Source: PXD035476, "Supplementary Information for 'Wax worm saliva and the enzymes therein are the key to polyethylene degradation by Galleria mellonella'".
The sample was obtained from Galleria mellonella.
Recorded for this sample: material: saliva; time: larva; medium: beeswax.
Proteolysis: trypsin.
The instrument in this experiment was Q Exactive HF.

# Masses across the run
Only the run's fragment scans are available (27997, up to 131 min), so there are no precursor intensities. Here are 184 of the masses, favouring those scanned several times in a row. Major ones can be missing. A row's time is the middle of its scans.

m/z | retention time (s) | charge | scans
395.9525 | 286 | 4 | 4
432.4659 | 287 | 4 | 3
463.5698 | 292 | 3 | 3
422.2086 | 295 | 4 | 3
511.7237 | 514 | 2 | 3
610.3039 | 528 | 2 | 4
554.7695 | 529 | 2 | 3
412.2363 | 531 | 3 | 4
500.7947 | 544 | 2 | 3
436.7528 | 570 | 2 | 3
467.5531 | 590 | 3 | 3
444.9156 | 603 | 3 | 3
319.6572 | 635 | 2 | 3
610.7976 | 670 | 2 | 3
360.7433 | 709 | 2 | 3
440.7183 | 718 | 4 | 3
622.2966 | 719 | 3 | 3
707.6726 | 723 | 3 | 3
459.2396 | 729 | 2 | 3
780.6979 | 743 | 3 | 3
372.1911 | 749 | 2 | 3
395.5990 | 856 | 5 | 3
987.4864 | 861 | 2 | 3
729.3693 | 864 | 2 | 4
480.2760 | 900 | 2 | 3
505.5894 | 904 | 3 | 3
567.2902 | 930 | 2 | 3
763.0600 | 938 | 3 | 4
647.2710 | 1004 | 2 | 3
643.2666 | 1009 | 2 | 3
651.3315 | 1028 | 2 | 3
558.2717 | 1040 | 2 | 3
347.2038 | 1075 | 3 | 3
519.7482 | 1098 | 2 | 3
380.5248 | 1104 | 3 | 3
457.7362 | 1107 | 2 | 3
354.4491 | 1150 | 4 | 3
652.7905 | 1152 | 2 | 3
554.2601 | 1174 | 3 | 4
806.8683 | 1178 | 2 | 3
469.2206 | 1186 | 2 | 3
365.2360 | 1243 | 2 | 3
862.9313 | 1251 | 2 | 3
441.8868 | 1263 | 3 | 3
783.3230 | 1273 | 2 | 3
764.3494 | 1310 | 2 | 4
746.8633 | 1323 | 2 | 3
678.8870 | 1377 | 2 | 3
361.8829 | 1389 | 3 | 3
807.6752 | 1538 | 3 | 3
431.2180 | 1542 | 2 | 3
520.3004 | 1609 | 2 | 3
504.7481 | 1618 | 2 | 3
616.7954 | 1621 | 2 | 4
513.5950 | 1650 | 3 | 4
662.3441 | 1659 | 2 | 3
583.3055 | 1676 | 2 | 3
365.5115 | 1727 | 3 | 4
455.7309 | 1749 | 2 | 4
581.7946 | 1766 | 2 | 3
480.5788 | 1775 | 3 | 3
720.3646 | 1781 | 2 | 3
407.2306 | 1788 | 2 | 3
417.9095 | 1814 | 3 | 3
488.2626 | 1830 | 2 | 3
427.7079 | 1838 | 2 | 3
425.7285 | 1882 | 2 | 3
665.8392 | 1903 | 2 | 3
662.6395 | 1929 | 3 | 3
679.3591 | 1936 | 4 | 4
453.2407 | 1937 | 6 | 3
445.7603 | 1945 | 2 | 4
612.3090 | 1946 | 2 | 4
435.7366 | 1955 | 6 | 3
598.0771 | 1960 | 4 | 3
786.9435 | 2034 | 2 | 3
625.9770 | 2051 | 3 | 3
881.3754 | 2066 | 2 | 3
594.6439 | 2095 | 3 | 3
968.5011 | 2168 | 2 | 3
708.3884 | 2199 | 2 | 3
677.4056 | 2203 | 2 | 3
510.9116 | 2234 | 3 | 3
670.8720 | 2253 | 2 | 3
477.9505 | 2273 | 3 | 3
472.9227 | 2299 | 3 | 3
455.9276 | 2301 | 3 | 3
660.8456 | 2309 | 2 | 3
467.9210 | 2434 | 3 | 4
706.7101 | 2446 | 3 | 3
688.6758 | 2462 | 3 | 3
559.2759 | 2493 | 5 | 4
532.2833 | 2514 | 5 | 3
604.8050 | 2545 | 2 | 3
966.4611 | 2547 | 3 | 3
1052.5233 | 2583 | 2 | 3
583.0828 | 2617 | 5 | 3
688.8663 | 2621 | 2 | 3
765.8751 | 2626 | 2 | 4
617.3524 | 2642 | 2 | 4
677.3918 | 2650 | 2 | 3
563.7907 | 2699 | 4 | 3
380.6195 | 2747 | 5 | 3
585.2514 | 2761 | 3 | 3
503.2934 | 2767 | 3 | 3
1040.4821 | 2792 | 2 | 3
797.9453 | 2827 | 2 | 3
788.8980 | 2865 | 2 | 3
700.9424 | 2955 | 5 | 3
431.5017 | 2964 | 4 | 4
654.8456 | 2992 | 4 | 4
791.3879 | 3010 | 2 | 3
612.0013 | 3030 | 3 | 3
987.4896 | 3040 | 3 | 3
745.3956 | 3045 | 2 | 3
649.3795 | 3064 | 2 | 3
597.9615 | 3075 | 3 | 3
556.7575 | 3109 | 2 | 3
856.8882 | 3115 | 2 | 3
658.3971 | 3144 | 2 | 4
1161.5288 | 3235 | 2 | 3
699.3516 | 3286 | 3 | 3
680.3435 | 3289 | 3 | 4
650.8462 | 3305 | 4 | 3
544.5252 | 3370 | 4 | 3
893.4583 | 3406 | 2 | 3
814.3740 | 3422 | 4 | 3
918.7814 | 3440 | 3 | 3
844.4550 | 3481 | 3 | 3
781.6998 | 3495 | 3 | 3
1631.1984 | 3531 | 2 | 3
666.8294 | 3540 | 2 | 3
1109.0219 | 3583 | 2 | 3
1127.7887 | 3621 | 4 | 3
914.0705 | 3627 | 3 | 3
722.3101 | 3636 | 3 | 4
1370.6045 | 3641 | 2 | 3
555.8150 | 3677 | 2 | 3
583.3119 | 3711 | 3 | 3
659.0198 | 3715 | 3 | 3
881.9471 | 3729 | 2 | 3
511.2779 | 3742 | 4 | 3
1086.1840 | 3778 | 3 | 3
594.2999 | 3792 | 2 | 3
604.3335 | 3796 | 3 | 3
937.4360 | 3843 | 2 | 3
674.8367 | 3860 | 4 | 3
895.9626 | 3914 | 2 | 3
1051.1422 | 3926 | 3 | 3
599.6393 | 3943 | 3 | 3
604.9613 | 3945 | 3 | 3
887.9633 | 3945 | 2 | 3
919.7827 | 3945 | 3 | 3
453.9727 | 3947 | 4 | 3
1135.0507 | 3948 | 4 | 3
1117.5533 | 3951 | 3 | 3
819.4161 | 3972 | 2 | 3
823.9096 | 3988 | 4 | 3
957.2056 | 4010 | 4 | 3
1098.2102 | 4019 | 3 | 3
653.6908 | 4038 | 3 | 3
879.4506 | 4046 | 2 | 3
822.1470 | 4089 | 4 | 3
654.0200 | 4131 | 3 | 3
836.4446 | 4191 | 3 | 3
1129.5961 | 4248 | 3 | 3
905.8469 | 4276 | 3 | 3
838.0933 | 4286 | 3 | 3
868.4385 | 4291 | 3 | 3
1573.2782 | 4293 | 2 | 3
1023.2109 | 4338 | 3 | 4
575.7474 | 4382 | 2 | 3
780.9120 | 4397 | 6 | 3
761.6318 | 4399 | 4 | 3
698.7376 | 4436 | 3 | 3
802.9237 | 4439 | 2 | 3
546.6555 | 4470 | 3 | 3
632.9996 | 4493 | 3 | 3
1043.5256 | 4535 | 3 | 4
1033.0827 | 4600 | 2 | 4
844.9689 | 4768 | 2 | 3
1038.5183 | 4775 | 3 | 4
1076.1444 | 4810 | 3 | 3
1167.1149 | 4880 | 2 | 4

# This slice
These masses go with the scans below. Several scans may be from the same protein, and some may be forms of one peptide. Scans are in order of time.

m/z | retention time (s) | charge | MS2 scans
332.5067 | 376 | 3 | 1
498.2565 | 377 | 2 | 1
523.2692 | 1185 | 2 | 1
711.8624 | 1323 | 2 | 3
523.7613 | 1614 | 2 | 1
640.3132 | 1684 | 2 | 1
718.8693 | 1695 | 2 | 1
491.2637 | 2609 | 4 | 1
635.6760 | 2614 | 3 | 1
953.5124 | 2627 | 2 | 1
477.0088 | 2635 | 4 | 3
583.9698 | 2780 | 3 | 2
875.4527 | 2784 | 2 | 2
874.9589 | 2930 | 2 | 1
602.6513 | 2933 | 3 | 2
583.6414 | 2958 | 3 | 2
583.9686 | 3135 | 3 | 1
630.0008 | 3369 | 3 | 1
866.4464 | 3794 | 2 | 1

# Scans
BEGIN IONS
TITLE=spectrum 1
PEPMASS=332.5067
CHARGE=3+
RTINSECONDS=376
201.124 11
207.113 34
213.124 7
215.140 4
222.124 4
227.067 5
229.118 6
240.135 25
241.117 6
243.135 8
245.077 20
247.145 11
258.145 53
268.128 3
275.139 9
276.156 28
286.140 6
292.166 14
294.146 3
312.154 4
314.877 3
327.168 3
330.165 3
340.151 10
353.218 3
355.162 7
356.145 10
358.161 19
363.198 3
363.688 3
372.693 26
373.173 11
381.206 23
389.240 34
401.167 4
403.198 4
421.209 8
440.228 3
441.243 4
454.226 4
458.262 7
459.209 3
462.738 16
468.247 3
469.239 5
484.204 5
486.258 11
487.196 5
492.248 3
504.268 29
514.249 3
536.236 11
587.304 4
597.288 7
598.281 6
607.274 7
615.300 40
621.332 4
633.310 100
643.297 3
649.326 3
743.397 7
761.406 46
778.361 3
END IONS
Best hit: AYKEDLEK 99%
Protein: Apolipophorin isoform X1 (LOC113521068, A0A6J1X726)
Explained peaks: {"internal DL-CO": 201.124, "a2": 207.113, "internal LE-CO": 215.140, "internal ED-H2O": 227.067, "internal DL": 229.118, "internal LE": 243.135, "internal ED": 245.077, "y2-H2O": 258.145, "y2": 276.156, "internal YK": 292.166, "internal EDL-H2O": 340.151, "internal KED-H2O": 355.162, "internal EDL": 358.161, "y6-NH3^2": 372.693, "internal KED": 373.173, "y6^2": 381.206, "y3": 389.240, "internal YKE-H2O": 403.198, "internal YKE": 421.209, "y7-NH3^2": 454.226, "y7^2": 462.738, "y4-H2O": 486.258, "b4": 492.248, "y4": 504.268, "internal YKED": 536.236, "b5": 607.274, "y5-H2O": 615.300, "y5": 633.310, "y6-H2O": 743.397, "y6": 761.406}

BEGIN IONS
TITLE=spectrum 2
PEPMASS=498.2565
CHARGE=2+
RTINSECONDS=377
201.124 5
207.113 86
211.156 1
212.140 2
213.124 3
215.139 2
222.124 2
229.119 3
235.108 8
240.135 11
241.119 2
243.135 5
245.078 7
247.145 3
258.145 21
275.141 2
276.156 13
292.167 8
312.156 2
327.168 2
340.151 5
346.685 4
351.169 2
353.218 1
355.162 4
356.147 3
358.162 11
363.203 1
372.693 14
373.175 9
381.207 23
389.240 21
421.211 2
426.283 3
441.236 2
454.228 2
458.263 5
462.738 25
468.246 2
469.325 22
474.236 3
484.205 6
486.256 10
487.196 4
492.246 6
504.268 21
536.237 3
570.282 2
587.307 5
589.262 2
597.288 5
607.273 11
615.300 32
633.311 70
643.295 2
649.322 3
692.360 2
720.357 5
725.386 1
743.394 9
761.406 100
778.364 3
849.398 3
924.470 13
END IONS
Same neutral mass as scan 1, in a different charge state and at about the same time. Shared peaks include scan 1's b5, y2, y3, y4, y5, y6, y6^2 and y7^2.
Best hit: AYKEDLEK 99%
Protein: Apolipophorin isoform X1 (LOC113521068, A0A6J1X726)
Explained peaks: {"internal DL-CO": 201.124, "a2": 207.113, "internal LE-CO": 215.139, "internal DL": 229.119, "b2": 235.108, "internal LE": 243.135, "internal ED": 245.078, "y2-H2O": 258.145, "y2": 276.156, "internal YK": 292.167, "internal EDL-H2O": 340.151, "internal KED-H2O": 355.162, "internal EDL": 358.162, "b3": 363.203, "y6-NH3^2": 372.693, "internal KED": 373.175, "y6^2": 381.207, "y3": 389.240, "internal YKE": 421.211, "y7-NH3^2": 454.228, "y7^2": 462.738, "b4-H2O": 474.236, "y4-H2O": 486.256, "b4": 492.246, "y4": 504.268, "internal YKED": 536.237, "b5-H2O": 589.262, "b5": 607.273, "y5-H2O": 615.300, "y5": 633.311, "a6": 692.360, "b6": 720.357, "y6-H2O": 743.394, "y6": 761.406, "b7": 849.398, "y7": 924.470}

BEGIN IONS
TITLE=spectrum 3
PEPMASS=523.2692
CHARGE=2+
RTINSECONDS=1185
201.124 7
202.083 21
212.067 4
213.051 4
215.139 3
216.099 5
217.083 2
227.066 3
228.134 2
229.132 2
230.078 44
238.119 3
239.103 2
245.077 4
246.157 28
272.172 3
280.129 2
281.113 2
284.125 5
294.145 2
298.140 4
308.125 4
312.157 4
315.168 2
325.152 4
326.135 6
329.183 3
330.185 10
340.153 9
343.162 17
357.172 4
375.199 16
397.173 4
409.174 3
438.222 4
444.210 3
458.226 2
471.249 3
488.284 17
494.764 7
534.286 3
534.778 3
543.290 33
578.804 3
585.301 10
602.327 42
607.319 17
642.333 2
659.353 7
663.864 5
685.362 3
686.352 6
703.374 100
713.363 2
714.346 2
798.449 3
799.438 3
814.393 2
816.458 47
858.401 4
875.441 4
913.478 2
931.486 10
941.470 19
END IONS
Best hit: NDLTNLEAR 99%
Protein: Apolipophorin isoform X1 (LOC113521068, A0A6J1X726)
Explained peaks: {"a2": 202.083, "b2-H2O": 212.067, "b2-NH3": 213.051, "internal LT": 215.139, "internal TN": 216.099, "internal NL": 228.134, "y2-NH3": 229.132, "b2": 230.078, "y2": 246.157, "a3": 315.168, "b3-H2O": 325.152, "b3-NH3": 326.135, "internal LTN": 329.183, "b3": 343.162, "y3": 375.199, "b4": 444.210, "internal TNLE": 458.226, "y4": 488.284, "y5-NH3": 585.301, "y5": 602.327, "y6-H2O": 685.362, "y6-NH3": 686.352, "y6": 703.374, "y7-H2O": 798.449, "y7-NH3": 799.438, "y7": 816.458, "y8-H2O": 913.478, "y8": 931.486}

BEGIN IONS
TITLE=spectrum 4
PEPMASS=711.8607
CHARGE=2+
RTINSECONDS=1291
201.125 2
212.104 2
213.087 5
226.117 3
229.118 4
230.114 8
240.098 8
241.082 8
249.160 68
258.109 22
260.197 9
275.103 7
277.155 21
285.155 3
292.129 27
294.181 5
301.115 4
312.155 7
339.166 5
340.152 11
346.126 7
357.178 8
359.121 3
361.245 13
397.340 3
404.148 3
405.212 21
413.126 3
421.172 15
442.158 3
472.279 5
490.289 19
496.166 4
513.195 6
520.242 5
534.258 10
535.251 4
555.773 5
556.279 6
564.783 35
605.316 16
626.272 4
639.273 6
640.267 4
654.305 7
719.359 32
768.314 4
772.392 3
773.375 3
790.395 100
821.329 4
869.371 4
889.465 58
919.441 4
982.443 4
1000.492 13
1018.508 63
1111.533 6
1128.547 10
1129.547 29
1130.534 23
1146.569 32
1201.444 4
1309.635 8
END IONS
Best hit: IYQEVANDETLK 99%
Protein: Apolipophorin isoform X1 (LOC113521068, A0A6J1X726)
Explained peaks: {"internal EV-CO": 201.125, "internal EV": 229.118, "internal QE-CO": 230.114, "internal QE-H2O": 240.098, "a2": 249.160, "internal QE": 258.109, "y2": 260.197, "b2": 277.155, "internal VAN": 285.155, "internal YQ": 292.129, "internal AND": 301.115, "internal QEV-H2O": 339.166, "internal DET": 346.126, "internal QEV": 357.178, "internal NDE": 359.121, "y3": 361.245, "b3": 405.212, "internal YQE": 421.172, "y4-H2O": 472.279, "y4": 490.289, "internal YQEV": 520.242, "b4": 534.258, "y10-H2O^2": 564.783, "y5": 605.316, "y6": 719.359, "y7-H2O": 772.392, "y7-NH3": 773.375, "y7": 790.395, "y8": 889.465, "y9-H2O": 1000.492, "y9": 1018.508, "y10-H2O": 1128.547, "y10-NH3": 1129.547, "y10": 1146.569, "y11": 1309.635}

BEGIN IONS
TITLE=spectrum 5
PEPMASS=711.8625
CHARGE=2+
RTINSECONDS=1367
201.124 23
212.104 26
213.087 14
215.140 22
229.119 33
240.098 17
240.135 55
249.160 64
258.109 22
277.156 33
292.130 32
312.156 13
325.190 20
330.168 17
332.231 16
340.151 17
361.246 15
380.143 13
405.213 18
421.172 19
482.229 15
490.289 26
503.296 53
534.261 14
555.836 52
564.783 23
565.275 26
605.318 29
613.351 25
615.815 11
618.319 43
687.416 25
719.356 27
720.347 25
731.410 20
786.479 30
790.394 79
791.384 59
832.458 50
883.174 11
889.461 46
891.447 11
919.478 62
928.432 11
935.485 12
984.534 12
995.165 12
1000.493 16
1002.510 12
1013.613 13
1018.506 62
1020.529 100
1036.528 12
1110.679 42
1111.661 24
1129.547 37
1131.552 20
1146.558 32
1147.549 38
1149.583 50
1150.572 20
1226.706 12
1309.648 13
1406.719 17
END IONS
Same precursor as scan 4. Shared peaks include that scan's y4, y5, y6, y7, y8, y9, y10 and y11.
Best hit: IYQEVANDETLK 99%
Protein: Apolipophorin isoform X1 (LOC113521068, A0A6J1X726)
Explained peaks: {"a2": 249.160, "b2": 277.156, "y3": 361.246, "b3": 405.213, "internal YQE": 421.172, "y4": 490.289, "b4": 534.261, "y10-H2O^2": 564.783, "y10-NH3^2": 565.275, "y5": 605.318, "y6": 719.356, "y7": 790.394, "y8": 889.461, "y9-H2O": 1000.493, "y9": 1018.506, "y10-NH3": 1129.547, "y10": 1146.558, "y11": 1309.648}

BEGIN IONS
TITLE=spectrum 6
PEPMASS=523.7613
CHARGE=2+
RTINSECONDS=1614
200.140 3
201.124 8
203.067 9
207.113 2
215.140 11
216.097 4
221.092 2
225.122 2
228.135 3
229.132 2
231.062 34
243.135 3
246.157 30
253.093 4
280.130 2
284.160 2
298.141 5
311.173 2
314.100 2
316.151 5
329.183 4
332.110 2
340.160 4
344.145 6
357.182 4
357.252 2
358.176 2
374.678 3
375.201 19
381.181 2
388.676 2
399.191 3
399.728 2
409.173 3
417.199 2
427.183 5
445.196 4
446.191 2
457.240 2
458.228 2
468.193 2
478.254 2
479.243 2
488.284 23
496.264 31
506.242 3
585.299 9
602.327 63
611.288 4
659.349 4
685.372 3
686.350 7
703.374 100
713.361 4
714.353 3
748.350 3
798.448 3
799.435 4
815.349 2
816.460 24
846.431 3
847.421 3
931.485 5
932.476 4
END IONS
Against scan 3, this peptide measures about 0.98 Da heavier. The peaks in common include scan 3's y2, y3, y4, y5, y6, y7 and y8. Moved by the same mass: that scan's b2 to 231.062, b3 to 344.145, b4 to 445.196.
Best hit: N(+0.98)DLTNLEAR 99%
Protein: Apolipophorin isoform X1 (LOC113521068, A0A6J1X726)
Explained peaks: {"internal NL-CO": 200.140, "a2": 203.067, "internal LT": 215.140, "internal TN": 216.097, "internal LE-H2O": 225.122, "internal NL": 228.135, "y2-NH3": 229.132, "b2": 231.062, "internal LE": 243.135, "y2": 246.157, "internal LTN-H2O": 311.173, "a3": 316.151, "internal LTN": 329.183, "b3": 344.145, "y3-NH3": 358.176, "y3": 375.201, "y7-H2O^2": 399.728, "a4": 417.199, "b4-H2O": 427.183, "b4": 445.196, "y8-H2O^2": 457.240, "internal TNLE": 458.228, "y4": 488.284, "y5-NH3": 585.299, "y5": 602.327, "y6-NH3": 686.350, "y6": 703.374, "y7-H2O": 798.448, "y7-NH3": 799.435, "y7": 816.460, "y8": 931.485}

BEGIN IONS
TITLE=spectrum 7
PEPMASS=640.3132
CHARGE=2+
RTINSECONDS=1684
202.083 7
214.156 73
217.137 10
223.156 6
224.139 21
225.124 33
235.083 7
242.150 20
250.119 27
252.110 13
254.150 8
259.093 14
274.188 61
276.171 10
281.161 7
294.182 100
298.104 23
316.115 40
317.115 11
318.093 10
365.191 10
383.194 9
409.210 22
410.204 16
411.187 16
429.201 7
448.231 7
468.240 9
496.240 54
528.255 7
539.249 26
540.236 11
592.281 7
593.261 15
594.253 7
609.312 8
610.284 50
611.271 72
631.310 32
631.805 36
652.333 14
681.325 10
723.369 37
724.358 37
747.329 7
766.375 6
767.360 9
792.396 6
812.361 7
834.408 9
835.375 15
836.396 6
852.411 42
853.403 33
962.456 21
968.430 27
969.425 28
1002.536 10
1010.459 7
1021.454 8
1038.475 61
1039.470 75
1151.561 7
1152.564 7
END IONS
Best hit: QLGEEINSDFK 99%
Protein: Apolipophorin isoform X1 (LOC113521068, A0A6J1X726)
Explained peaks: {"internal NS": 202.083, "a2": 214.156, "b2-H2O": 224.139, "b2-NH3": 225.124, "b2": 242.150, "internal EE": 259.093, "y2-H2O": 276.171, "b3-H2O": 281.161, "y2": 294.182, "internal GEE-H2O": 298.104, "internal GEE": 316.115, "y3": 409.210, "b4-H2O": 410.204, "b4-NH3": 411.187, "internal LGEE": 429.201, "y4": 496.240, "b5-H2O": 539.249, "b5-NH3": 540.236, "y5-NH3": 593.261, "y5": 610.284, "p-H2O^2": 631.310, "p-NH3^2": 631.805, "b6-H2O": 652.333, "y6": 723.369, "b7-H2O": 766.375, "b7-NH3": 767.360, "y7-H2O": 834.408, "y7": 852.411, "b8-H2O": 853.403, "b9-H2O": 968.430, "b9-NH3": 969.425, "y9-NH3": 1021.454, "y9": 1038.475, "y9 13C": 1039.470, "y10": 1151.561, "y10 13C": 1152.564}

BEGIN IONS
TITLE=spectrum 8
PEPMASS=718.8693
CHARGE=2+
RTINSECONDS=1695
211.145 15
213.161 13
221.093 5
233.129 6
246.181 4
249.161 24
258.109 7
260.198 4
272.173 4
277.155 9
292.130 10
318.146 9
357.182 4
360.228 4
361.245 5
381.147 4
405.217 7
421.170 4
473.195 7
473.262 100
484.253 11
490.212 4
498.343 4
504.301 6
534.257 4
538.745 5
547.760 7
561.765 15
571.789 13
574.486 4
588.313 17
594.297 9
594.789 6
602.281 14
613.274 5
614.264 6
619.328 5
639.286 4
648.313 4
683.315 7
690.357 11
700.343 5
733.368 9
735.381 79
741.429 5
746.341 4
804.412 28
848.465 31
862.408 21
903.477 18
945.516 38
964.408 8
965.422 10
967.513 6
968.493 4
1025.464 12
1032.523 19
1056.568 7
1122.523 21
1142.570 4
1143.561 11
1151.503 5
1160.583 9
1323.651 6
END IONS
Relative to scan 5, the neutral mass is about 14.01 Da heavier. Recurring here: that scan's b2, b3, b4 and y3. Shifted by that mass: that scan's y4 to 504.301, y5 to 619.328, y6 to 733.368, y7 to 804.412, y8 to 903.477.
Best hit: IYQEVANDE(+14.02)TLK 90%
Protein: Apolipophorin isoform X1 (LOC113521068, A0A6J1X726)
Explained peaks: {"a2": 249.161, "y2": 260.198, "b2": 277.155, "y3": 361.245, "b3": 405.217, "internal YQE": 421.170, "y4": 504.301, "b4": 534.257, "y10-H2O^2": 571.789, "y5": 619.328, "y6": 733.368, "y7": 804.412, "y8": 903.477, "y9": 1032.523, "y10-H2O": 1142.570, "y10-NH3": 1143.561, "y10": 1160.583, "y11": 1323.651}

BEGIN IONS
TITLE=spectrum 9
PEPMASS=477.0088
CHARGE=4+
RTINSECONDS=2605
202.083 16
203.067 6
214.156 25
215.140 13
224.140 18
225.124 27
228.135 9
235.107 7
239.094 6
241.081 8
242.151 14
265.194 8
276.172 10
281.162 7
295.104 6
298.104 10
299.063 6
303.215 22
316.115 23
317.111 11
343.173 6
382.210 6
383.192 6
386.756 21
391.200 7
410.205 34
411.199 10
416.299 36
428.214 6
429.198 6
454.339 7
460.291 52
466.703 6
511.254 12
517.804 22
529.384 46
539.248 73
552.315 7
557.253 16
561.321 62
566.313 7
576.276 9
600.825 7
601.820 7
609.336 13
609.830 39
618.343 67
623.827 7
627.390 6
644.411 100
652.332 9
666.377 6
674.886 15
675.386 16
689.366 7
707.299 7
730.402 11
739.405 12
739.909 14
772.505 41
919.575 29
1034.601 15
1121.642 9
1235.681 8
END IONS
Compared with scan 7, the neutral mass is about 625.39 Da heavier. Shared peaks include scan 7's b2. Moved by the same mass: that scan's y2 to 919.575 (y7 here), y3 to 1034.601 (y8 here), y4 to 1121.642 (y9 here), y5 to 1235.681 (y10 here).
Best hit: QLGEEINSDFKDILKR 99%
Protein: Apolipophorin isoform X1 (LOC113521068, A0A6J1X726)
Explained peaks: {"internal NS": 202.083, "internal SD": 203.067, "a2": 214.156, "b2-H2O": 224.140, "b2-NH3": 225.124, "internal IN": 228.135, "b2": 242.151, "y4^2": 265.194, "internal FK": 276.172, "b3-H2O": 281.162, "internal GEE-H2O": 298.104, "y2": 303.215, "internal GEE": 316.115, "internal NSD": 317.111, "y6^2": 386.756, "internal DFK": 391.200, "b4-H2O": 410.205, "y3": 416.299, "b4": 428.214, "internal LGEE": 429.198, "y7^2": 460.291, "y8^2": 517.804, "y4": 529.384, "b5-H2O": 539.248, "y9-H2O^2": 552.315, "b5": 557.253, "y9^2": 561.321, "y10-H2O^2": 609.336, "y10-NH3^2": 609.830, "y10^2": 618.343, "y5-NH3": 627.390, "y5": 644.411, "b6-H2O": 652.332, "y11-NH3^2": 666.377, "y11^2": 674.886, "y11^2 13C": 675.386, "y12-H2O^2": 730.402, "y12^2": 739.405, "y12^2 13C": 739.909, "y6": 772.505, "y7": 919.575, "y8": 1034.601, "y9": 1121.642, "y10": 1235.681}

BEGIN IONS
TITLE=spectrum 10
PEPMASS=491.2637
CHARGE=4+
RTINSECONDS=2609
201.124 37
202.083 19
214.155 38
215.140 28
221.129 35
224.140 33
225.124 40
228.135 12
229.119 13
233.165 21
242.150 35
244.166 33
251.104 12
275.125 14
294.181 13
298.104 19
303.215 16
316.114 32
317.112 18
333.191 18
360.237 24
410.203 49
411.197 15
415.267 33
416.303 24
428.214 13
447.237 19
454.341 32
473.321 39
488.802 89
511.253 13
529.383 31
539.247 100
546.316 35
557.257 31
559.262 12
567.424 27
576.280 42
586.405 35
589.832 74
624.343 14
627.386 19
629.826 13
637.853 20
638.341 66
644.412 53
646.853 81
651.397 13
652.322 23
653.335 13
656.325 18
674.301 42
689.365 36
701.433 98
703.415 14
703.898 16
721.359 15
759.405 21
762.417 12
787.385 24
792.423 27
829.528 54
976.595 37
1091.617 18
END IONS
Best hit: QLGEEINSDFKDILK(+57.02)R 50%; else QLGEEINSDFK(+57.02)DILKR 20%
Same sequence; the site is what is uncertain.
Protein: Apolipophorin isoform X1 (LOC113521068, A0A6J1X726), if the peptide is right
Explained peaks, taking the likeliest candidate: {"internal DI-CO": 201.124, "internal NS": 202.083, "a2": 214.155, "b2-H2O": 224.140, "b2-NH3": 225.124, "internal IN": 228.135, "internal DI": 229.119, "b2": 242.150, "internal GEE-H2O": 298.104, "internal GEE": 316.114, "internal NSD": 317.112, "y2": 360.237, "b4-H2O": 410.203, "y6^2": 415.267, "b4": 428.214, "y3": 473.321, "y7^2": 488.802, "b5-H2O": 539.247, "y8^2": 546.316, "b5": 557.257, "y4": 586.405, "y9^2": 589.832, "y10-H2O^2": 637.853, "y10-NH3^2": 638.341, "y10^2": 646.853, "y5": 701.433, "y12-NH3^2": 759.405, "y6": 829.528, "y7": 976.595, "y8": 1091.617}

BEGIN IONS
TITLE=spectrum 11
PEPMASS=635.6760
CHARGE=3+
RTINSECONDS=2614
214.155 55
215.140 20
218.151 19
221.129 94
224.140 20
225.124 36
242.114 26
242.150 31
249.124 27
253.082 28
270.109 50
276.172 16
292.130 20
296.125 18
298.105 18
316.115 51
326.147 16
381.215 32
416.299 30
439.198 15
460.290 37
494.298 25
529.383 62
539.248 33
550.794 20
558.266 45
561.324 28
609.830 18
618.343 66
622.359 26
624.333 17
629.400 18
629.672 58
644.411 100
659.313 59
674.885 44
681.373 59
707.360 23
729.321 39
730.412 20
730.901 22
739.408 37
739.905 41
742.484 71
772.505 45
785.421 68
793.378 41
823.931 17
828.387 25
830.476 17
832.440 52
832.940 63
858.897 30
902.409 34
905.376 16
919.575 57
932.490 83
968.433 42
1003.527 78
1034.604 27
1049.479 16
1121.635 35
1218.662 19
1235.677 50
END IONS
The same neutral mass as scan 9, at another charge and at about the same time. The peaks in common include scan 9's y7^2, y8, y9, y9^2, y10, y10^2, y11^2 and y12^2.
Best hit: QLGEEINSDFKDILKR 99%
Protein: Apolipophorin isoform X1 (LOC113521068, A0A6J1X726)
Explained peaks: {"a2": 214.155, "b2-H2O": 224.140, "b2-NH3": 225.124, "b2": 242.150, "internal FK": 276.172, "internal GEE-H2O": 298.105, "internal GEE": 316.115, "y3": 416.299, "y7^2": 460.290, "y4": 529.383, "b5-H2O": 539.248, "y9^2": 561.324, "y10-NH3^2": 609.830, "y10^2": 618.343, "p-H2O^3": 629.672, "y5": 644.411, "y11^2": 674.885, "y12^2": 739.408, "y12^2 13C": 739.905, "y6": 772.505, "y14-NH3^2": 823.931, "y14^2": 832.440, "y14^2 13C": 832.940, "y7": 919.575, "b9-H2O": 968.433, "y8": 1034.604, "y9": 1121.635, "y10-NH3": 1218.662, "y10": 1235.677}

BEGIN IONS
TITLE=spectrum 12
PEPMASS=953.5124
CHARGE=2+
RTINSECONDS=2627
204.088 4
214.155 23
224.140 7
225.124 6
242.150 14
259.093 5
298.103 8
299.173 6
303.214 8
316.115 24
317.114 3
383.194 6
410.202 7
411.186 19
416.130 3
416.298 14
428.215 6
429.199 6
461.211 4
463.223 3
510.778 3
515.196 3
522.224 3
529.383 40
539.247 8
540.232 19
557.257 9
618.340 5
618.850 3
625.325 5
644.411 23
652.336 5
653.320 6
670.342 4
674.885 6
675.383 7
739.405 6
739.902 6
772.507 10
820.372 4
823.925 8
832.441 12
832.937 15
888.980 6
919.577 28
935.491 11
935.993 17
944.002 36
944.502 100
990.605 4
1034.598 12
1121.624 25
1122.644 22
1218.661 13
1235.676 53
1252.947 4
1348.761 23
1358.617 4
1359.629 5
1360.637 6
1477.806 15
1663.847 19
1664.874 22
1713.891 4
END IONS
Best hit: QLGEEINSDFKDILKR picked at isotope +1 99%
Protein: Apolipophorin isoform X1 (LOC113521068, A0A6J1X726)
Explained peaks: {"a2": 214.155, "b2-H2O": 224.140, "b2-NH3": 225.124, "b2": 242.150, "internal EE": 259.093, "internal GEE-H2O": 298.103, "b3": 299.173, "y2": 303.214, "internal GEE": 316.115, "b4-H2O": 410.202, "b4-NH3": 411.186, "y3": 416.298, "b4": 428.215, "internal LGEE": 429.199, "y4": 529.383, "b5-H2O": 539.247, "b5-NH3": 540.232, "b5": 557.257, "y10^2": 618.340, "y5": 644.411, "b6-H2O": 652.336, "b6-NH3": 653.320, "b6": 670.342, "y11^2": 674.885, "y11^2 13C": 675.383, "y12^2": 739.405, "y12^2 13C": 739.902, "y6": 772.507, "y14-NH3^2": 823.925, "y14^2": 832.441, "y14^2 13C": 832.937, "y15^2": 888.980, "y7": 919.577, "p-H2O^2": 944.002, "p-NH3^2": 944.502, "y8": 1034.598, "y9": 1121.624, "y10-NH3": 1218.661, "y10": 1235.676, "y11": 1348.761, "b12-H2O": 1358.617, "b12-H2O 13C": 1359.629, "b12-H2O 13C2": 1360.637, "y12": 1477.806, "y14": 1663.847, "b15-NH3": 1713.891}

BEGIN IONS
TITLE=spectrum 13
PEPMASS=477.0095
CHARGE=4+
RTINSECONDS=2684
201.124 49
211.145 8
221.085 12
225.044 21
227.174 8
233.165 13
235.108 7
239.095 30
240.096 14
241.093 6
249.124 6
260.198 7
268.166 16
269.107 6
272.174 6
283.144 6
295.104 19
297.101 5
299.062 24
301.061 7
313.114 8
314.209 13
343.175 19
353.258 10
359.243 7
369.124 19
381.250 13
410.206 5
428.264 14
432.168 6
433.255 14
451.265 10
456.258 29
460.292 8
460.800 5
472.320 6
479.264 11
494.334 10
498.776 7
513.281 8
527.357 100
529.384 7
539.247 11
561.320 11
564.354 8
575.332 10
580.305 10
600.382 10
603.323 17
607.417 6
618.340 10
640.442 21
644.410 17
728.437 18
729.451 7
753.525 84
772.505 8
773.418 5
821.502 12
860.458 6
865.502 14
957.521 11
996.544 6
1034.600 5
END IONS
Same neutral mass as scan 11, at another charge. Recurring here: scan 11's y4, y5, y6, y7^2, y8, y9^2 and y10^2.
Best hit: QLGEEINSDFKDILKR 90%
Protein: Apolipophorin isoform X1 (LOC113521068, A0A6J1X726)
Explained peaks: {"b4-H2O": 410.206, "y7^2": 460.292, "y4": 529.384, "b5-H2O": 539.247, "y9^2": 561.320, "y10^2": 618.340, "y5": 644.410, "y6": 772.505, "y8": 1034.600}

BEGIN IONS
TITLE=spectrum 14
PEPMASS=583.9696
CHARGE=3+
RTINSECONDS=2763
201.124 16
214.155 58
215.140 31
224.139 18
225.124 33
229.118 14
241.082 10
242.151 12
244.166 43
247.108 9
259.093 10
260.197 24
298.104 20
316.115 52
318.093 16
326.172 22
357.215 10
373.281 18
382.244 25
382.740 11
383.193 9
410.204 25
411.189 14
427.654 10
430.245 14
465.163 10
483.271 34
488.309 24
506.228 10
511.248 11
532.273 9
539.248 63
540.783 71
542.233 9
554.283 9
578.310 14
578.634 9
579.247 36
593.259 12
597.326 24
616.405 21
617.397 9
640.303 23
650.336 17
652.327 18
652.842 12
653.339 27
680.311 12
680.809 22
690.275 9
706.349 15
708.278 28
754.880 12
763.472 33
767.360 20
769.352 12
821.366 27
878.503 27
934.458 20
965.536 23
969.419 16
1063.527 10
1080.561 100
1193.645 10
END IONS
Relative to scan 9, this peptide measures about 155.12 Da lighter. Recurring here: that scan's b2. Shifted by that mass, divided by the ion's charge: that scan's y10 to 1080.561 (y9 here), y10^2 to 540.783 (y9^2 here), y11^2 to 597.326 (y10^2 here).
Best hit: QLGEEIN(+0.98)SDFKDILK 99%
Protein: Apolipophorin isoform X1 (LOC113521068, A0A6J1X726)
Explained peaks: {"internal IN(+0.98)-CO": 201.124, "a2": 214.155, "b2-H2O": 224.139, "b2-NH3": 225.124, "internal IN(+0.98)": 229.118, "internal EE-H2O": 241.082, "b2": 242.151, "internal EE": 259.093, "y2": 260.197, "internal GEE-H2O": 298.104, "internal GEE": 316.115, "internal N(+0.98)SD": 318.093, "internal KDI": 357.215, "y3": 373.281, "y6^2": 382.244, "b4-H2O": 410.204, "b4-NH3": 411.189, "internal N(+0.98)SDF": 465.163, "y8^2": 483.271, "y4": 488.309, "internal DFKD": 506.228, "y9-NH3^2": 532.273, "b5-H2O": 539.248, "y9^2": 540.783, "y10^2": 597.326, "y5": 616.405, "b6-H2O": 652.327, "y11-H2O^2": 652.842, "y11-NH3^2": 653.339, "b12-H2O^2": 680.311, "y13^2": 754.880, "y6": 763.472, "b7-H2O": 767.360, "y7": 878.503, "y8": 965.536, "b9-H2O": 969.419, "y9-NH3": 1063.527, "y9": 1080.561, "y10": 1193.645}

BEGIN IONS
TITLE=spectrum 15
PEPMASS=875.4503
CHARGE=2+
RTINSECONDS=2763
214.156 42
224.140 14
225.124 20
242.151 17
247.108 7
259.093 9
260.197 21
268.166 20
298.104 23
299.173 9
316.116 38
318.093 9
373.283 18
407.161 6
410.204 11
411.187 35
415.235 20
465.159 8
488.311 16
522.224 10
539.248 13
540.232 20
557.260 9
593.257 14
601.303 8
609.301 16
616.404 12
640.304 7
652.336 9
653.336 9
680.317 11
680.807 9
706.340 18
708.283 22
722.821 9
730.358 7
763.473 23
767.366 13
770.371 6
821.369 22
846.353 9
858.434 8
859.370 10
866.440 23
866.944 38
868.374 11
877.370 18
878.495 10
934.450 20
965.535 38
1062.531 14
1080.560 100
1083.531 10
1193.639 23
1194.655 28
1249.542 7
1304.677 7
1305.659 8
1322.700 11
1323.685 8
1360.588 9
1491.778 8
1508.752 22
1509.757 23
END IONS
The same neutral mass as scan 14, at another charge and at about the same time. Shared peaks include that scan's y3, y4, y5, y6, y7, y8, y9 and y10.
Best hit: QLGEEIN(+0.98)SDFKDILK 99%
Protein: Apolipophorin isoform X1 (LOC113521068, A0A6J1X726)
Explained peaks: {"a2": 214.156, "b2-H2O": 224.140, "b2-NH3": 225.124, "b2": 242.151, "internal EE": 259.093, "y2": 260.197, "internal GEE-H2O": 298.104, "b3": 299.173, "internal GEE": 316.116, "internal N(+0.98)SD": 318.093, "y3": 373.283, "b4-H2O": 410.204, "b4-NH3": 411.187, "y4": 488.311, "b5-H2O": 539.248, "b5-NH3": 540.232, "b5": 557.260, "y5": 616.404, "b6-H2O": 652.336, "y11-NH3^2": 653.336, "b12-H2O^2": 680.317, "b12-NH3^2": 680.807, "y6": 763.473, "b7-H2O": 767.366, "p-H2O^2": 866.440, "p-NH3^2": 866.944, "y7": 878.495, "y8": 965.535, "y9": 1080.560, "y10": 1193.639, "y11-H2O": 1304.677, "y11-NH3": 1305.659, "y11": 1322.700, "b12-NH3": 1360.588, "y13": 1508.752, "y13 13C": 1509.757}

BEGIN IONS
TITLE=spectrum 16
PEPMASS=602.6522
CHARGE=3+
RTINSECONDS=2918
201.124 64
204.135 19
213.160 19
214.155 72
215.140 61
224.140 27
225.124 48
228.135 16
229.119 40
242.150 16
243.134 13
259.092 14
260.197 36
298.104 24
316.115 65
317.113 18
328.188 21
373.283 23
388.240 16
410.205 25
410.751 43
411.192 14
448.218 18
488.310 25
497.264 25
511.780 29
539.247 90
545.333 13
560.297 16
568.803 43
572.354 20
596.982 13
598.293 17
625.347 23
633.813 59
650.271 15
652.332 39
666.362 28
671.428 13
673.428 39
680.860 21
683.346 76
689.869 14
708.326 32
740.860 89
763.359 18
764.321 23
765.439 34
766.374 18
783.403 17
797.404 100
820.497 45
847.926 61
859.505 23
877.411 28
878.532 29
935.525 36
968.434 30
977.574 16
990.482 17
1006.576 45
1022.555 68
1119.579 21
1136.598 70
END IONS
Compared with scan 14, the neutral mass is about 56.05 Da heavier. Recurring here: scan 14's b2, y2, y3 and y4. Shifted by that mass, divided by the ion's charge: that scan's y9 to 1136.598, y9^2 to 568.803, y10^2 to 625.347.
Best hit: QLGEEINSDFK(+57.02)DILK 55%; else QLGEEINSDFKD(+57.02)ILK 20%
Same sequence; the site is what is uncertain.
Protein: Apolipophorin isoform X1 (LOC113521068, A0A6J1X726), if the peptide is right
Explained peaks, taking the likeliest candidate: {"internal DI-CO": 201.124, "a2": 214.155, "internal EI-CO": 215.140, "b2-H2O": 224.140, "b2-NH3": 225.124, "internal IN": 228.135, "internal DI": 229.119, "b2": 242.150, "internal EI": 243.134, "internal EE": 259.092, "y2": 260.197, "internal GEE-H2O": 298.104, "internal GEE": 316.115, "internal NSD": 317.113, "y3": 373.283, "b4-H2O": 410.205, "y6^2": 410.751, "b4-NH3": 411.192, "internal DFK(+57.02)": 448.218, "y4": 488.310, "y8^2": 511.780, "b5-H2O": 539.247, "y9^2": 568.803, "y10^2": 625.347, "b6-H2O": 652.332, "y5": 673.428, "y11-H2O^2": 680.860, "y11^2": 689.869, "b12-H2O^2": 708.326, "b7-H2O": 766.374, "y6": 820.497, "y7": 935.525, "b9-H2O": 968.434, "y8": 1022.555, "y9-NH3": 1119.579, "y9": 1136.598}

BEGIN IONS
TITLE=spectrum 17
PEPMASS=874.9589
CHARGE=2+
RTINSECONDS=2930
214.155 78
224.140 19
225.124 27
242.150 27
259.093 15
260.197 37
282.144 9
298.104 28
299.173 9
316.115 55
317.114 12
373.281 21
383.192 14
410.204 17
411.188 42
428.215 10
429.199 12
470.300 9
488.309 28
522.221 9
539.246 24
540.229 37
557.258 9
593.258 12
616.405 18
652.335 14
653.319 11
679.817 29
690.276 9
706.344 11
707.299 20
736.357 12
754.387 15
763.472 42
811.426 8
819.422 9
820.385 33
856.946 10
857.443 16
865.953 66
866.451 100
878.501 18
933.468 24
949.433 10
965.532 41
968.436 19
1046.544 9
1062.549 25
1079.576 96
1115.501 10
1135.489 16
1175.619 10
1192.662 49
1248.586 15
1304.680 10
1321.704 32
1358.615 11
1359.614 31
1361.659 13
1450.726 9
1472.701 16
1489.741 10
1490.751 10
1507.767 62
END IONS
Relative to scan 15, the neutral mass is about 0.98 Da lighter. The peaks in common include scan 15's b5, y2, y3, y4, y5, y6, y7 and y8. Moved by the same mass: scan 15's y9 to 1079.576, y10 to 1192.662, y11 to 1321.704, y13 to 1507.767.
Best hit: QLGEEINSDFKDILK 99%
Protein: Apolipophorin isoform X1 (LOC113521068, A0A6J1X726)
Explained peaks: {"a2": 214.155, "b2-H2O": 224.140, "b2-NH3": 225.124, "b2": 242.150, "internal EE": 259.093, "y2": 260.197, "b3-NH3": 282.144, "internal GEE-H2O": 298.104, "b3": 299.173, "internal GEE": 316.115, "y3": 373.281, "b4-H2O": 410.204, "b4-NH3": 411.188, "b4": 428.215, "internal LGEE": 429.199, "y4-H2O": 470.300, "y4": 488.309, "b5-H2O": 539.246, "b5-NH3": 540.229, "b5": 557.258, "y5": 616.405, "b6-H2O": 652.335, "b6-NH3": 653.319, "b12-H2O^2": 679.817, "b13-H2O^2": 736.357, "y13^2": 754.387, "y6": 763.472, "p-H2O^2": 865.953, "p-NH3^2": 866.451, "y7": 878.501, "y8": 965.532, "b9-H2O": 968.436, "y9-NH3": 1062.549, "y9": 1079.576, "b10-H2O": 1115.501, "y10": 1192.662, "y11-NH3": 1304.680, "y11": 1321.704, "b12-H2O": 1358.615, "b12-NH3": 1359.614, "b13-NH3": 1472.701, "y13-NH3": 1490.751, "y13": 1507.767}

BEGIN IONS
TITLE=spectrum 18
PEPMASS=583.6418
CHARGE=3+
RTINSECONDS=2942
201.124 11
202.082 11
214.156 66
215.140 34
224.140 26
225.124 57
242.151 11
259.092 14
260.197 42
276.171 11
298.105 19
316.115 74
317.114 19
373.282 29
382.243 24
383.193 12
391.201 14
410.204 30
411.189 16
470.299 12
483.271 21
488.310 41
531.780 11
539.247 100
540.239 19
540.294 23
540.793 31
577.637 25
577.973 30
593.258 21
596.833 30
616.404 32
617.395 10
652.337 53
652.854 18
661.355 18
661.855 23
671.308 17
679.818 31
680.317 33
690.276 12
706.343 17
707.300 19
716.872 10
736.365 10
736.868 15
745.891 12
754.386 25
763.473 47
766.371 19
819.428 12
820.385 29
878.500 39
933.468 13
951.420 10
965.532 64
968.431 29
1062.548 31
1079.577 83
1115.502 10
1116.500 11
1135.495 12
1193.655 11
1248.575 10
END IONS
The same neutral mass as scan 17, in a different charge state and at about the same time. Shared peaks include that scan's y3, y4, y5, y6, y7, y8, y9 and y13^2.
Best hit: QLGEEINSDFKDILK 99%
Protein: Apolipophorin isoform X1 (LOC113521068, A0A6J1X726)
Explained peaks: {"internal NS": 202.082, "a2": 214.156, "b2-H2O": 224.140, "b2-NH3": 225.124, "b2": 242.151, "internal EE": 259.092, "y2": 260.197, "internal FK": 276.171, "internal GEE-H2O": 298.105, "internal GEE": 316.115, "y3": 373.282, "y6^2": 382.243, "internal DFK": 391.201, "b4-H2O": 410.204, "b4-NH3": 411.189, "y4-H2O": 470.299, "y8^2": 483.271, "y4": 488.310, "y9-NH3^2": 531.780, "b5-H2O": 539.247, "y9^2": 540.294, "p-H2O^3": 577.637, "p-H2O^3 13C": 577.973, "y10^2": 596.833, "y5": 616.404, "b6-H2O": 652.337, "y11^2": 661.355, "y11^2 13C": 661.855, "b12-H2O^2": 679.818, "b12-H2O^2 13C": 680.317, "y12-H2O^2": 716.872, "b13-H2O^2": 736.365, "b13-H2O^2 13C": 736.868, "y13^2": 754.386, "y6": 763.473, "b7-H2O": 766.371, "y7": 878.500, "y8": 965.532, "b9-H2O": 968.431, "y9-NH3": 1062.548, "y9": 1079.577, "b10-H2O": 1115.502, "b10-H2O 13C": 1116.500}

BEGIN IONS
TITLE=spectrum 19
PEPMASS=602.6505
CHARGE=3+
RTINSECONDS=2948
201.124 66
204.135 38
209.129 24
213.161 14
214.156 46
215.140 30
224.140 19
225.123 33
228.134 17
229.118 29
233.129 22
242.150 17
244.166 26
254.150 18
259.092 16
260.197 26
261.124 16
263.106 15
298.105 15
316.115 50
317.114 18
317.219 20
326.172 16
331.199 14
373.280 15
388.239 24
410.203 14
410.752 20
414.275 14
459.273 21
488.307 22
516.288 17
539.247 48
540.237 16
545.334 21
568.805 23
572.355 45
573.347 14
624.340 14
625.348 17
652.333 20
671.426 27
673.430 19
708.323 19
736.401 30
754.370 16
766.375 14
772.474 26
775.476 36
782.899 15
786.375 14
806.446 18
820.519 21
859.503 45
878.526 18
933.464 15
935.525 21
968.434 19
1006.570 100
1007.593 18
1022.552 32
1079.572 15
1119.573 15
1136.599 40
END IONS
Best hit: QLGEEINSDFK(+57.02)DILK 45%; else QLGEEINSDFKD(+57.02)ILK 20%; else QLGEEINSDFKDILK(+57.02) 10%
Same sequence; the site is what is uncertain.
Protein: Apolipophorin isoform X1 (LOC113521068, A0A6J1X726), if the peptide is right
Explained peaks, taking the likeliest candidate: {"a2": 214.156, "b2-H2O": 224.140, "b2-NH3": 225.123, "b2": 242.150, "y2": 260.197, "internal GEE-H2O": 298.105, "internal GEE": 316.115, "y3": 373.280, "b4-H2O": 410.203, "y6^2": 410.752, "y4": 488.307, "b5-H2O": 539.247, "b5-NH3": 540.237, "y9^2": 568.805, "y10^2": 625.348, "b6-H2O": 652.333, "y5": 673.430, "b12-H2O^2": 708.323, "b7-H2O": 766.375, "y13^2": 782.899, "y7": 935.525, "b9-H2O": 968.434, "y8": 1022.552, "y9-NH3": 1119.573, "y9": 1136.599}

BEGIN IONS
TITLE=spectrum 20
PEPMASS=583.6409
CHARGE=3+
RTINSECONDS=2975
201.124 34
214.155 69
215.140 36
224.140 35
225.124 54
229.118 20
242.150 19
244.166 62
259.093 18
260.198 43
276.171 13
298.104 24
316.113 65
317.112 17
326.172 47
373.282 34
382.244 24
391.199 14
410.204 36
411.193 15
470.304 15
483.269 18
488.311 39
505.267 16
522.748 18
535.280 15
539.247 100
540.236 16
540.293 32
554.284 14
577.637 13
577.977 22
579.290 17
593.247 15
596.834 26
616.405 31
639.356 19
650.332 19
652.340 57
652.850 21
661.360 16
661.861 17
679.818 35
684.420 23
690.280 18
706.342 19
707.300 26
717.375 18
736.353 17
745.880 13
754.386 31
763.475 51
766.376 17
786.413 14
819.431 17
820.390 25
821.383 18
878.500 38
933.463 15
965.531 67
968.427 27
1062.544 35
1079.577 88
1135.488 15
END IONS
Same neutral mass as scan 17, in a different charge state. Recurring here: scan 17's y3, y4, y5, y6, y7, y8, y9 and y13^2.
Best hit: QLGEEINSDFKDILK 99%
Protein: Apolipophorin isoform X1 (LOC113521068, A0A6J1X726)
Explained peaks: {"internal DI-CO": 201.124, "a2": 214.155, "b2-H2O": 224.140, "b2-NH3": 225.124, "internal DI": 229.118, "b2": 242.150, "internal EE": 259.093, "y2": 260.198, "internal FK": 276.171, "internal GEE-H2O": 298.104, "internal GEE": 316.113, "internal NSD": 317.112, "y3": 373.282, "y6^2": 382.244, "internal DFK": 391.199, "b4-H2O": 410.204, "b4-NH3": 411.193, "y4-H2O": 470.304, "y8^2": 483.269, "y4": 488.311, "b5-H2O": 539.247, "b5-NH3": 540.236, "y9^2": 540.293, "p-H2O^3": 577.637, "p-H2O^3 13C": 577.977, "y10^2": 596.834, "y5": 616.405, "b6-H2O": 652.340, "y11-NH3^2": 652.850, "y11^2": 661.360, "y11^2 13C": 661.861, "b12-H2O^2": 679.818, "b13-H2O^2": 736.353, "y13-NH3^2": 745.880, "y13^2": 754.386, "y6": 763.475, "b7-H2O": 766.376, "y7": 878.500, "y8": 965.531, "b9-H2O": 968.427, "y9-NH3": 1062.544, "y9": 1079.577}

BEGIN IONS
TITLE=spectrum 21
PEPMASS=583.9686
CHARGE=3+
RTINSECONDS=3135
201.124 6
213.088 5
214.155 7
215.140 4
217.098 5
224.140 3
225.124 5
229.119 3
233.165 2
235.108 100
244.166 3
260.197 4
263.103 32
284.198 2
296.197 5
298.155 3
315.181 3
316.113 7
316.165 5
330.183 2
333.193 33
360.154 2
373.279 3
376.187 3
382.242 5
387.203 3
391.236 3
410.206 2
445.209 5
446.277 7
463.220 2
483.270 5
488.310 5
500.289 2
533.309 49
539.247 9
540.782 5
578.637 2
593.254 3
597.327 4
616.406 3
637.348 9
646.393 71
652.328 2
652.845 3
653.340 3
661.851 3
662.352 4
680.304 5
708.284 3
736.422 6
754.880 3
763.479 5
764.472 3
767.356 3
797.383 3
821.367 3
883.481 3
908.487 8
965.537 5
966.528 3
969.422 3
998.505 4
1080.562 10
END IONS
The same neutral mass as scan 15, at another charge, but 6 min later. Shared peaks include that scan's y2, y3, y4, y5, y6, y8 and y9.
Best hit: QLGEEIN(+0.98)SDFKDILK 99%
Protein: Apolipophorin isoform X1 (LOC113521068, A0A6J1X726)
Explained peaks: {"a2": 214.155, "b2-H2O": 224.140, "b2-NH3": 225.124, "y2": 260.197, "y3": 373.279, "y6^2": 382.242, "b4-H2O": 410.206, "y8^2": 483.270, "y4": 488.310, "b5-H2O": 539.247, "y9^2": 540.782, "y10^2": 597.327, "y5": 616.406, "b6-H2O": 652.328, "y11-H2O^2": 652.845, "y11-NH3^2": 653.340, "y11^2": 661.851, "y11^2 13C": 662.352, "b12-H2O^2": 680.304, "y13^2": 754.880, "y6": 763.479, "b7-H2O": 767.356, "y8": 965.537, "b9-H2O": 969.422, "y9": 1080.562}

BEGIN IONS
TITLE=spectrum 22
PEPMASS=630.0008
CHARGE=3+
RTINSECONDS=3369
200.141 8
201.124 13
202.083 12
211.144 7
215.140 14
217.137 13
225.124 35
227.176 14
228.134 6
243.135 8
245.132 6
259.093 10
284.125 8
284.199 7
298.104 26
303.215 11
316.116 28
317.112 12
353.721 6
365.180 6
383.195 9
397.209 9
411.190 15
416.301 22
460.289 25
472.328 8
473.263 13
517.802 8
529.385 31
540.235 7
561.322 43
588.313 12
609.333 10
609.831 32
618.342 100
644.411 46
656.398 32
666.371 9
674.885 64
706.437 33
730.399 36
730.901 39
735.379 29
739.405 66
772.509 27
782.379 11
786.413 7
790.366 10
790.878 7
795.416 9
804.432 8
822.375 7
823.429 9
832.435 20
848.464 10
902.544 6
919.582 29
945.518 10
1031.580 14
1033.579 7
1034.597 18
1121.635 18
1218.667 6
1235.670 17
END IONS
Relative to scan 9, this peptide measures about 17.03 Da lighter. Recurring here: that scan's y8, y8^2, y9, y9^2, y10, y10^2, y11^2 and y12^2. Moved by the same mass: that scan's b2 to 225.124, b4 to 411.190, b5 to 540.235.
Best hit: (-17.03)-QLGEEINSDFKDILKR 99%
Protein: Apolipophorin isoform X1 (LOC113521068, A0A6J1X726)
Explained peaks: {"y3-NH3^2": 200.141, "internal NS": 202.083, "internal EI-CO": 215.140, "b2": 225.124, "internal IL": 227.176, "internal IN": 228.134, "internal EI": 243.135, "internal EE": 259.093, "internal GEE-H2O": 298.104, "y2": 303.215, "internal GEE": 316.116, "internal NSD": 317.112, "a4": 383.195, "b4": 411.190, "y3": 416.301, "y7^2": 460.289, "y8^2": 517.802, "y4": 529.385, "b5": 540.235, "y9^2": 561.322, "y10-H2O^2": 609.333, "y10-NH3^2": 609.831, "y10^2": 618.342, "y5": 644.411, "y11-NH3^2": 666.371, "y11^2": 674.885, "y12-H2O^2": 730.399, "y12-NH3^2": 730.901, "y12^2": 739.405, "y6": 772.509, "y13-NH3^2": 795.416, "y14-H2O^2": 823.429, "y14^2": 832.435, "y7-NH3": 902.544, "y7": 919.582, "y8": 1034.597, "y9": 1121.635, "y10-NH3": 1218.667, "y10": 1235.670}

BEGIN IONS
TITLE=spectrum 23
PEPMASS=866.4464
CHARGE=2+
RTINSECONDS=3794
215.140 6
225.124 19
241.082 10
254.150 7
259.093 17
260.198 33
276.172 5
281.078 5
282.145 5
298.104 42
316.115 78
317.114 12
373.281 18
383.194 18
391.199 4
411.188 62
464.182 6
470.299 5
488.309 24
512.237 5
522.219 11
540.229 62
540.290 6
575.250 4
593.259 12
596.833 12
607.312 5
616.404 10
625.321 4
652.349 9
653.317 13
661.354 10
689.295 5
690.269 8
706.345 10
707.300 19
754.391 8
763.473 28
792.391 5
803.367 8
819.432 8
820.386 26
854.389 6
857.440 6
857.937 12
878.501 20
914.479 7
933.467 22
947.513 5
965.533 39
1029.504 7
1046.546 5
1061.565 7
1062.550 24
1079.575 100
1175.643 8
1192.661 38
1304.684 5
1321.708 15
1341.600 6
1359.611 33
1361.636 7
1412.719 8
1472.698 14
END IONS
Compared with scan 20, this peptide measures about 17.02 Da lighter. Recurring here: scan 20's y6, y7, y8, y9, y9^2, y10^2, y11^2 and y13^2. Moved by the same mass: scan 20's b2 to 225.124.
Best hit: (-17.03)-QLGEEINSDFKDILK 99%
Protein: Apolipophorin isoform X1 (LOC113521068, A0A6J1X726)
Explained peaks: {"b2": 225.124, "internal EE-H2O": 241.082, "a3": 254.150, "internal EE": 259.093, "y2": 260.198, "internal FK": 276.172, "b3": 282.145, "internal GEE-H2O": 298.104, "internal GEE": 316.115, "y3": 373.281, "a4": 383.194, "internal DFK": 391.199, "b4": 411.188, "internal NSDF": 464.182, "y4-H2O": 470.299, "y4": 488.309, "a5": 512.237, "b5-H2O": 522.219, "b5": 540.229, "y9^2": 540.290, "y10^2": 596.833, "y5": 616.404, "a6": 625.321, "y11-H2O^2": 652.349, "b6": 653.317, "y11^2": 661.354, "y13^2": 754.391, "y6": 763.473, "b8": 854.389, "p-H2O^2": 857.440, "p-NH3^2": 857.937, "y7": 878.501, "y8": 965.533, "y9-H2O": 1061.565, "y9-NH3": 1062.550, "y9": 1079.575, "y10-NH3": 1175.643, "y10": 1192.661, "y11-NH3": 1304.684, "y11": 1321.708, "b12-H2O": 1341.600, "b12": 1359.611, "b13": 1472.698}

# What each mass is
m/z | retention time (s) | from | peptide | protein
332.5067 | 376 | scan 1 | AYKEDLEK | Apolipophorin isoform X1 (A0A6J1X726)
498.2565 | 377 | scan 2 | AYKEDLEK | Apolipophorin isoform X1 (A0A6J1X726)
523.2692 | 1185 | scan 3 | NDLTNLEAR | Apolipophorin isoform X1 (A0A6J1X726)
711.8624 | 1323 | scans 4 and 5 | IYQEVANDETLK | Apolipophorin isoform X1 (A0A6J1X726)
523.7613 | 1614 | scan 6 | N(+0.98)DLTNLEAR | Apolipophorin isoform X1 (A0A6J1X726)
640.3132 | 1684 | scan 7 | QLGEEINSDFK | Apolipophorin isoform X1 (A0A6J1X726)
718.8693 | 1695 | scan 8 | IYQEVANDE(+14.02)TLK | Apolipophorin isoform X1 (A0A6J1X726)
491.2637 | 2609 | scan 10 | QLGEEINSDFKDILK(+57.02)R (only a guess) | Apolipophorin isoform X1 (A0A6J1X726), if the peptide is right
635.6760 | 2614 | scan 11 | QLGEEINSDFKDILKR | Apolipophorin isoform X1 (A0A6J1X726)
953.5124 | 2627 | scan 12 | QLGEEINSDFKDILKR picked at isotope +1 | Apolipophorin isoform X1 (A0A6J1X726)
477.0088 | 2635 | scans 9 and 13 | QLGEEINSDFKDILKR | Apolipophorin isoform X1 (A0A6J1X726)
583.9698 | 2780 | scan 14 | QLGEEIN(+0.98)SDFKDILK | Apolipophorin isoform X1 (A0A6J1X726)
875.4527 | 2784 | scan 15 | QLGEEIN(+0.98)SDFKDILK | Apolipophorin isoform X1 (A0A6J1X726)
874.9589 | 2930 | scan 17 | QLGEEINSDFKDILK | Apolipophorin isoform X1 (A0A6J1X726)
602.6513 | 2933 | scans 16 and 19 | QLGEEINSDFK(+57.02)DILK (uncertain) | Apolipophorin isoform X1 (A0A6J1X726), if the peptide is right
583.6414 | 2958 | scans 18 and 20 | QLGEEINSDFKDILK | Apolipophorin isoform X1 (A0A6J1X726)
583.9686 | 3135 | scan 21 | QLGEEIN(+0.98)SDFKDILK | Apolipophorin isoform X1 (A0A6J1X726)
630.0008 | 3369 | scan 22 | (-17.03)-QLGEEINSDFKDILKR | Apolipophorin isoform X1 (A0A6J1X726)
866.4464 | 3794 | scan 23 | (-17.03)-QLGEEINSDFKDILK | Apolipophorin isoform X1 (A0A6J1X726)

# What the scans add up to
- Scans 1, 2, 3, 4, 5, 6, 7, 8, 9, 11, 12, 13, 14, 15, 17, 18, 20, 21, 22 and 23: 6 peptides of Apolipophorin isoform X1 (LOC113521068, A0A6J1X726). These scans cover residues 2386-2394, 2397-2412 and 2423-2442 of its 3305 residues. Scans 10, 16 and 19 may belong here too.